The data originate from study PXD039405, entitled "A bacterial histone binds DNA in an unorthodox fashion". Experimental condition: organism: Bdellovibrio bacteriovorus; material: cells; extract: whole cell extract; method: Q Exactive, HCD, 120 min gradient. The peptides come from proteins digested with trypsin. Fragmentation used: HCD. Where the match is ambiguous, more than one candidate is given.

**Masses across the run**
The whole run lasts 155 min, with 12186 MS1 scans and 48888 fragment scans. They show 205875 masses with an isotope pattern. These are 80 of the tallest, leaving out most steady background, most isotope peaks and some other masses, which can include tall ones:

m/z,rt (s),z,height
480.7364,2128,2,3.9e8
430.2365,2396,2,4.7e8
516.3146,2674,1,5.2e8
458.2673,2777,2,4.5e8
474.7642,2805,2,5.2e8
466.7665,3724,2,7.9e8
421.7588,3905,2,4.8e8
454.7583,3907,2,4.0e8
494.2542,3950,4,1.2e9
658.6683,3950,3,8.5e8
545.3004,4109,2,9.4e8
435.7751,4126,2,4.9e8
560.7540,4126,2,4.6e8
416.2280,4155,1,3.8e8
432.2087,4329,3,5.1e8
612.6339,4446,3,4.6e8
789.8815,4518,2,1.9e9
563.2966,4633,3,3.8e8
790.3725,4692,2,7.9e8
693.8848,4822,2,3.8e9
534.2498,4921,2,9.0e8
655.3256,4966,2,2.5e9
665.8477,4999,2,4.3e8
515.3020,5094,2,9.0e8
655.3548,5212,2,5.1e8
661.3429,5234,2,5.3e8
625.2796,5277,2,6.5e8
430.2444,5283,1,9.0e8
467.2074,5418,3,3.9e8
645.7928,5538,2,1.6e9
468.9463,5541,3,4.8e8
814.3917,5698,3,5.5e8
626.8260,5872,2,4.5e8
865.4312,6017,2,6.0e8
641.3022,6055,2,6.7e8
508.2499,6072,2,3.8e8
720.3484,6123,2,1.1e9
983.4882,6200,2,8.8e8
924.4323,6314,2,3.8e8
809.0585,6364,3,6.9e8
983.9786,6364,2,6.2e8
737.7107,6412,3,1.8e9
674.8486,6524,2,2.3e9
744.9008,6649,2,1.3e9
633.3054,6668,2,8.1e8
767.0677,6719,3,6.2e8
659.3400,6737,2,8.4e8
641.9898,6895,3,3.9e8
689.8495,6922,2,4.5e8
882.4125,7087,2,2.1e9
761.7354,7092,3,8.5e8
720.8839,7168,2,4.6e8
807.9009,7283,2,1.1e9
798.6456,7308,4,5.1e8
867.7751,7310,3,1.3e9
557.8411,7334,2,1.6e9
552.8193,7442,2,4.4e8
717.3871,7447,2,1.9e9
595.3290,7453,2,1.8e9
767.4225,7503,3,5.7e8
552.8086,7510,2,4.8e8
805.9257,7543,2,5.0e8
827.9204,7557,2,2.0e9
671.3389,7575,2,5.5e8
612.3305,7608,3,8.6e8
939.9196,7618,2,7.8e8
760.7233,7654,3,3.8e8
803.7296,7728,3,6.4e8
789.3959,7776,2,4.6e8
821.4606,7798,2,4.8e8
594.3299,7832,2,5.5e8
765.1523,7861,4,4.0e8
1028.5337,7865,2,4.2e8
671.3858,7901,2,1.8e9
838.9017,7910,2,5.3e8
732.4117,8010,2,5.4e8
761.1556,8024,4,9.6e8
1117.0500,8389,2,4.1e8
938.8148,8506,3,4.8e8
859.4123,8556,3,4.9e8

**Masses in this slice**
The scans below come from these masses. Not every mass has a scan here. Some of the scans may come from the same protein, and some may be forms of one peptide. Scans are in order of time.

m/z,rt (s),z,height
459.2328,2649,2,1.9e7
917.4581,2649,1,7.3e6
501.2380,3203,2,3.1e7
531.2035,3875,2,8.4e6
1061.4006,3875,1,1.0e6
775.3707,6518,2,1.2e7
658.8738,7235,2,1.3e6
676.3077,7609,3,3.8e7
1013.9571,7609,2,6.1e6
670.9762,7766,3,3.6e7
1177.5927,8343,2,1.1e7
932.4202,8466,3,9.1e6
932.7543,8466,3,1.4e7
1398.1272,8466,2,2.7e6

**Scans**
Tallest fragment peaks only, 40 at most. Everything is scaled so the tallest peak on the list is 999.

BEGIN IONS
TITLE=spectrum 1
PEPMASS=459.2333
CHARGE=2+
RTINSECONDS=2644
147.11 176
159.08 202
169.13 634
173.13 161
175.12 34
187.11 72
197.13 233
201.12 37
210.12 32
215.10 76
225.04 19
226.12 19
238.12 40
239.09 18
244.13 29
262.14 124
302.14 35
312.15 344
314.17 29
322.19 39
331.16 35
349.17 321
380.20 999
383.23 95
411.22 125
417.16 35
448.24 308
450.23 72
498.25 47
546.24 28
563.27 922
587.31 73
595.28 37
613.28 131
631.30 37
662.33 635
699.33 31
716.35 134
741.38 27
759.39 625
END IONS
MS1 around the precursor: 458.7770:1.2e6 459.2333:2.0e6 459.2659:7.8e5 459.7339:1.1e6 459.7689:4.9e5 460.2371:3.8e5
Best candidate: GTPVDVSDK
Confidence: very strong
Ion assignments: 147.11 (y1), 159.08 (b2), 169.13 (internal PV-28), 187.11 (internal VS), 197.13 (internal PV), 215.10 (internal VD), 238.12 (b3-18), 244.13 (y2-18), 262.14 (y2), 302.14 (internal DVS), 312.15 (internal PVD), 314.17 (internal VDV), 331.16 (y3-18), 349.17 (y3), 380.20 (y7^2), 411.22 (internal PVDV), 417.16 (internal DVSD), 448.24 (y4), 450.23 (precursor-18^2), 498.25 (internal PVDVS), 546.24 (y5-17), 563.27 (y5), 613.28 (internal PVDVSD), 662.33 (y6), 741.38 (y7-18), 759.39 (y7)

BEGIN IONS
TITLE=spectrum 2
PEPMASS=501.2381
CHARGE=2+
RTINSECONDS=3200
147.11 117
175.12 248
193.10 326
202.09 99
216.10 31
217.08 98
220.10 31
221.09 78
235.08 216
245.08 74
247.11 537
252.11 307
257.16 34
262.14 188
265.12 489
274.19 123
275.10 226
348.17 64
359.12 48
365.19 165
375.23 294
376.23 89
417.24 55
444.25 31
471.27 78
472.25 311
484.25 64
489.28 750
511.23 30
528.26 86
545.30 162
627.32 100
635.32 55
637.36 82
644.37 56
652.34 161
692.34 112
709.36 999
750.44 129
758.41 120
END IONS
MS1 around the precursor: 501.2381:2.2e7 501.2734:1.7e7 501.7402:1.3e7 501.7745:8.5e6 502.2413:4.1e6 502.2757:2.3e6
Best candidate: EYGYNTVR
Confidence: very strong
Ion assignments: 175.12 (y1), 193.10 (internal YG-28), 216.10 (internal NT), 221.09 (internal YG), 257.16 (y2-17), 265.12 (a2), 274.19 (y2), 275.10 (b2-18), 375.23 (y3), 471.27 (y4-18), 472.25 (y4-17), 489.28 (y4), 635.32 (y5-17), 652.34 (y5), 692.34 (y6-17), 709.36 (y6)
Probable second peptide in the scan: NHLYVIDK (2+), giving 147.11 (y1), 252.11 (b2), 262.14 (y2), 365.19 (b3), 627.32 (b5), 637.36 (y5), 750.44 (y6)

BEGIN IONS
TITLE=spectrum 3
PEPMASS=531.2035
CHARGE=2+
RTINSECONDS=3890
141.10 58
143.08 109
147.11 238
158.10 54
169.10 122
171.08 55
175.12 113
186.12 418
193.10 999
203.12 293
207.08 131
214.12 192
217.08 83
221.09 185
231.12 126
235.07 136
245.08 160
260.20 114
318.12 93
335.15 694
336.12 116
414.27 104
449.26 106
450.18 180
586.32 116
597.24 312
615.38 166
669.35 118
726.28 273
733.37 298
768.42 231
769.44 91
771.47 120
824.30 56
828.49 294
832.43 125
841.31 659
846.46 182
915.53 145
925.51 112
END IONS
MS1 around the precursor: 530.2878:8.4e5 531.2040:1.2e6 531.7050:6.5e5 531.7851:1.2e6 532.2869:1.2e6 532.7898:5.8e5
Best candidate: GYDEFDC(cam)R
Confidence: very strong
Ion assignments: 175.12 (y1), 193.10 (a2), 217.08 (internal DE-28), 221.09 (b2), 245.08 (internal DE), 318.12 (y2-17), 335.15 (y2), 336.12 (b3), 450.18 (y3), 597.24 (y4), 726.28 (y5), 841.31 (y6)

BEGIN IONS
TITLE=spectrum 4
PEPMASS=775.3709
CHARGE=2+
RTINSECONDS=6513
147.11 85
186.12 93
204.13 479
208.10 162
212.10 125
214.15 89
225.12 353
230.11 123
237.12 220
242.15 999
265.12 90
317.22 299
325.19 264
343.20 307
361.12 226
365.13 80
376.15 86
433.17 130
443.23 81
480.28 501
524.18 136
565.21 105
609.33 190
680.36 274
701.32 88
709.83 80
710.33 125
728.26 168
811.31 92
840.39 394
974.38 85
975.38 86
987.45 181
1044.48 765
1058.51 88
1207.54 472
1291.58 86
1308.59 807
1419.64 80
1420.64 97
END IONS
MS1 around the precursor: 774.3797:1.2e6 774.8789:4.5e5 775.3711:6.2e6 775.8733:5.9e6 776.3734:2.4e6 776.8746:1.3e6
Best candidate: IQTYGFC(cam)AEYLGK
Confidence: very strong
Ion assignments: 147.11 (y1), 186.12 (y2-18), 204.13 (y2), 212.10 (internal QT-18), 214.15 (a2), 225.12 (b2-17), 230.11 (internal QT), 237.12 (internal TY-28), 242.15 (b2), 265.12 (internal TY), 317.22 (y3), 325.19 (b3-18), 343.20 (b3), 361.12 (internal C(cam)AE), 365.13 (internal GFC(cam)), 480.28 (y4), 524.18 (internal C(cam)AEY), 609.33 (y5), 680.36 (y6), 709.83 (y12-18^2), 710.33 (y12-18^2 M+1), 840.39 (y7), 987.45 (y8), 1044.48 (y9), 1207.54 (y10), 1291.58 (y11-17), 1308.59 (y11), 1419.64 (y12-17), 1420.64 (y12-17 M+1)

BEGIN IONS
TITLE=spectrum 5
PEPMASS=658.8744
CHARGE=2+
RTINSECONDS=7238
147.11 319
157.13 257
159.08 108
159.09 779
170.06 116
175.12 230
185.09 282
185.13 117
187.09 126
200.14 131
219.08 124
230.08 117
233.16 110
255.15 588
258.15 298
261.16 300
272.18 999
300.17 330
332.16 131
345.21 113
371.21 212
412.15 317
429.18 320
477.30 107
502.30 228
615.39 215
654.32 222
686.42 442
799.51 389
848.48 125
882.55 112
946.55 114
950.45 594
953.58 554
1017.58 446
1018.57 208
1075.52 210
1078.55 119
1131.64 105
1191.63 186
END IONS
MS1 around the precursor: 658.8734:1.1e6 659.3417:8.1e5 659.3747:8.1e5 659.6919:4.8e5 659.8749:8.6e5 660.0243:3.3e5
Best candidate: WLAM(ox)IALNIQK
Confidence: very strong
Ion assignments: 147.11 (y1), 157.13 (internal LA-28), 159.09 (W immonium), 185.13 (internal LA), 219.08 (internal AM(ox)), 258.15 (y2-17), 272.18 (a2), 300.17 (b2), 332.16 (internal LAM(ox)), 371.21 (b3), 502.30 (y4), 615.39 (y5), 686.42 (y6), 799.51 (y7), 882.55 (y8-64), 946.55 (y8), 1017.58 (y9)

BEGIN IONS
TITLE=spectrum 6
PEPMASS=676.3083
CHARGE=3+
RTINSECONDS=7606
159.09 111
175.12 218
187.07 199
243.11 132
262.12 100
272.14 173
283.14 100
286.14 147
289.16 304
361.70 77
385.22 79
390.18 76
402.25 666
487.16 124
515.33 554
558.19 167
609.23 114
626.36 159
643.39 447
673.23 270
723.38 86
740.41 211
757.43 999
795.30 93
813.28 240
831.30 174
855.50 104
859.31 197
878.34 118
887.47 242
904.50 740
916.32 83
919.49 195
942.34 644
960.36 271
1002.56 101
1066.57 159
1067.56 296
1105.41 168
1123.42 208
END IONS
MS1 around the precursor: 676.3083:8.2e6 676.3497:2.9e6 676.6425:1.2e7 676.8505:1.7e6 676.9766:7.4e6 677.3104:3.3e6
Best candidate: DM(ox)SHADWTYFNQLLNR
Confidence: very strong
Ion assignments: 159.09 (W immonium), 175.12 (y1), 187.07 (internal AD), 243.11 (internal NQ), 262.12 (internal FN), 272.14 (y2-17), 289.16 (y2), 385.22 (y3-17), 390.18 (internal FNQ), 402.25 (y3), 487.16 (b4), 515.33 (y4), 558.19 (b5), 609.23 (b6-64), 626.36 (y5-17), 643.39 (y5), 673.23 (b6), 740.41 (y6-17), 757.43 (y6), 795.30 (b7-64), 859.31 (b7), 887.47 (y7-17), 904.50 (y7), 942.34 (b8-18), 960.36 (b8), 1067.56 (y8), 1105.41 (b9-18), 1123.42 (b9)

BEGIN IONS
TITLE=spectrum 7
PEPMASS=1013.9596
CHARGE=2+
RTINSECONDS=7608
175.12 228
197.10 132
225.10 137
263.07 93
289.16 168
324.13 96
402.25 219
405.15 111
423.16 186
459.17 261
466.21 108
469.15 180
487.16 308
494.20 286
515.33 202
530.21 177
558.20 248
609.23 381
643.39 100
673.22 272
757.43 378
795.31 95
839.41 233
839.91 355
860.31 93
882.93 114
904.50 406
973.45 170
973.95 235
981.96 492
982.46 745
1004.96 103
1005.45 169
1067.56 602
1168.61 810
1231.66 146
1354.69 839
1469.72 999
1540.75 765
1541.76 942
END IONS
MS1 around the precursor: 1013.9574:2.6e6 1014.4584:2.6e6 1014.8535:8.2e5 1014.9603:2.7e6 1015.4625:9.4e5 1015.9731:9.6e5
The same neutral mass as scan 6, in a different charge state and at about the same time. The peaks in common include that scan's y1, y2, y3, y4, y5, y6, y7 and y8.
Best candidate: DM(ox)SHADWTYFNQLLNR
Confidence: very strong
Ion assignments: 175.12 (y1), 197.10 (internal SH-28), 225.10 (internal SH), 263.07 (b2), 289.16 (y2), 324.13 (internal HAD), 402.25 (y3), 459.17 (a4), 469.15 (b4-18), 487.16 (b4), 494.20 (b5-64), 515.33 (y4), 530.21 (a5), 558.20 (b5), 609.23 (b6-64), 643.39 (y5), 673.22 (b6), 757.43 (y6), 795.31 (b7-64), 839.41 (y13^2), 839.91 (y13^2 M+1), 882.93 (y14^2), 904.50 (y7), 981.96 (precursor-64^2), 982.46 (precursor-64^2 M+1), 1004.96 (precursor-18^2), 1005.45 (precursor-17^2), 1067.56 (y8), 1168.61 (y9), 1354.69 (y10), 1469.72 (y11), 1540.75 (y12), 1541.76 (y12 M+1)

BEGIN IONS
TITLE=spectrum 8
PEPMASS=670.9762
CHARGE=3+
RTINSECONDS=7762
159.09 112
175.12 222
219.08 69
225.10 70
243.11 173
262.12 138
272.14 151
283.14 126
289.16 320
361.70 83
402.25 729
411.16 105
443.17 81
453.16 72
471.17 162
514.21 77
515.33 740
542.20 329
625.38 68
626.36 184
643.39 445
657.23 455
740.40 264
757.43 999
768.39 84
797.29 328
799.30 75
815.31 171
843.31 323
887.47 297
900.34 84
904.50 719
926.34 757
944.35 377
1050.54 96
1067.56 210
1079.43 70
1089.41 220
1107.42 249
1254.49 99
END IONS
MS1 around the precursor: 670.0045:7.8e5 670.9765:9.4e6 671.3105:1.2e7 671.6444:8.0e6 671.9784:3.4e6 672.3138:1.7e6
Against scan 6, this peptide measures about 16.00 Da lighter. The peaks in common include scan 6's y1, y2, y3, y4, y5, y6, y7 and y8. Shifted by that mass: scan 6's b4 to 471.17, b5 to 542.20, b6 to 657.23, b7 to 843.31, b8 to 944.35.
Best candidate: DMSHADWTYFNQLLNR
Confidence: very strong
Ion assignments: 159.09 (W immonium), 175.12 (y1), 219.08 (a2), 225.10 (internal SH), 243.11 (internal NQ), 262.12 (internal FN), 272.14 (y2-17), 289.16 (y2), 402.25 (y3), 411.16 (internal SHAD), 443.17 (a4), 453.16 (b4-18), 471.17 (b4), 514.21 (a5), 515.33 (y4), 542.20 (b5), 626.36 (y5-17), 643.39 (y5), 657.23 (b6), 740.40 (y6-17), 757.43 (y6), 815.31 (a7), 843.31 (b7), 887.47 (y7-17), 904.50 (y7), 926.34 (b8-18), 944.35 (b8), 1050.54 (y8-17), 1067.56 (y8), 1079.43 (a9), 1089.41 (b9-18), 1107.42 (b9), 1254.49 (b10)

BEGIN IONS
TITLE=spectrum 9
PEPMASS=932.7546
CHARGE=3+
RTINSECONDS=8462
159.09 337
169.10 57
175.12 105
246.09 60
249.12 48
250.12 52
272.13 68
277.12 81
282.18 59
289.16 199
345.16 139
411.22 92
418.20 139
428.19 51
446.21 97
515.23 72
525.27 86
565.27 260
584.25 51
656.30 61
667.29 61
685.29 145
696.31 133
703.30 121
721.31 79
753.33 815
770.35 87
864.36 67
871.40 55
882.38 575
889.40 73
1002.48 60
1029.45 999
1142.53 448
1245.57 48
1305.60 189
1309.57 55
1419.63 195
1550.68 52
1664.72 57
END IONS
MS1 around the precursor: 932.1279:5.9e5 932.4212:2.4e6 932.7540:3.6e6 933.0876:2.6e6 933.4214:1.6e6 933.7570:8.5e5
Best candidate: TGWTSSTPALENMNYLFEGMFENR selected as M+1
Confidence: very strong
Ion assignments: 159.09 (W immonium), 169.10 (internal PA), 175.12 (y1), 246.09 (internal NM), 249.12 (internal FE-28), 272.13 (y2-17), 277.12 (internal FE), 282.18 (internal PAL), 289.16 (y2), 345.16 (b3), 411.22 (internal PALE), 418.20 (y3), 428.19 (b4-18), 446.21 (b4), 515.23 (y8^2), 525.27 (internal PALEN), 565.27 (y4), 656.30 (internal PALENM), 696.31 (y5), 703.30 (b7-18), 721.31 (b7), 753.33 (y6), 864.36 (y7-18), 871.40 (b9-18), 882.38 (y7), 889.40 (b9), 1002.48 (b10), 1029.45 (y8), 1142.53 (y9), 1245.57 (b12), 1305.60 (y10), 1419.63 (y11), 1550.68 (y12), 1664.72 (y13)

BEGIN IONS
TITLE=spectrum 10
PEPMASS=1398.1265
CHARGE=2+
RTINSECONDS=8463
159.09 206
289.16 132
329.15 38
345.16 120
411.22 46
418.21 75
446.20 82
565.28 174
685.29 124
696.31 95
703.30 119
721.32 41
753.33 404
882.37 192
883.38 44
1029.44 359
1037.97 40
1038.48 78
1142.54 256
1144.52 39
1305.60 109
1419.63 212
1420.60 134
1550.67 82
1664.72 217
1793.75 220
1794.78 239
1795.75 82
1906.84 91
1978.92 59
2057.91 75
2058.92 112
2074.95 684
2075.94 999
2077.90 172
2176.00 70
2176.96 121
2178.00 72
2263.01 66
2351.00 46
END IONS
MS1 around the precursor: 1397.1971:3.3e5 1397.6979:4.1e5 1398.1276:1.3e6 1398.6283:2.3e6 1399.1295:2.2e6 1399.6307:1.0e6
Best candidate: TGWTSSTPALENMNYLFEGMFENR
Confidence: very strong
Ion assignments: 159.09 (W immonium), 289.16 (y2), 345.16 (b3), 411.22 (internal PALE), 418.21 (y3), 446.20 (b4), 565.28 (y4), 696.31 (y5), 703.30 (b7-18), 721.32 (b7), 753.33 (y6), 882.37 (y7), 1029.44 (y8), 1037.97 (y17^2), 1038.48 (y17^2 M+1), 1142.54 (y9), 1305.60 (y10), 1419.63 (y11), 1550.67 (y12), 1664.72 (y13), 1793.75 (y14), 1906.84 (y15), 2057.91 (y17-17), 2058.92 (y17-17 M+1), 2074.95 (y17), 2075.94 (y17 M+1), 2176.00 (y18), 2263.01 (y19)

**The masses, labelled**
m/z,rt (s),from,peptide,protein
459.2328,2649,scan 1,GTPVDVSDK,Putative hydrolase (Q6MP85)
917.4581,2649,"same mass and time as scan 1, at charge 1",GTPVDVSDK,Putative hydrolase (Q6MP85)
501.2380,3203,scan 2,EYGYNTVR,Putative hydrolase (Q6MP85)
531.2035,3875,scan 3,GYDEFDC(cam)R,Putative hydrolase (Q6MP85)
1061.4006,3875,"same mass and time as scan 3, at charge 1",GYDEFDC(cam)R,Putative hydrolase (Q6MP85)
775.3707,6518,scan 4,IQTYGFC(cam)AEYLGK,Putative hydrolase (Q6MP85)
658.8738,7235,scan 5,WLAM(ox)IALNIQK,Putative hydrolase (Q6MP85)
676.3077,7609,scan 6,DM(ox)SHADWTYFNQLLNR,Putative hydrolase (Q6MP85)
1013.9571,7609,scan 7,DM(ox)SHADWTYFNQLLNR,Putative hydrolase (Q6MP85)
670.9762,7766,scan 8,DMSHADWTYFNQLLNR,Putative hydrolase (Q6MP85)
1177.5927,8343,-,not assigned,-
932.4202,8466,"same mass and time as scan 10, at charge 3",TGWTSSTPALENMNYLFEGMFENR,Putative hydrolase (Q6MP85)
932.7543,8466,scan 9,TGWTSSTPALENMNYLFEGMFENR selected as M+1,Putative hydrolase (Q6MP85)
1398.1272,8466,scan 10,TGWTSSTPALENMNYLFEGMFENR,Putative hydrolase (Q6MP85)

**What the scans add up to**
- Scans 1, 2, 3, 4, 5, 6, 7, 8, 9 and 10: 7 peptides of Putative hydrolase (Bd0978, Q6MP85). These scans cover residues 23-30, 55-82, 98-110, 123-138 and 158-181 of its 317 residues.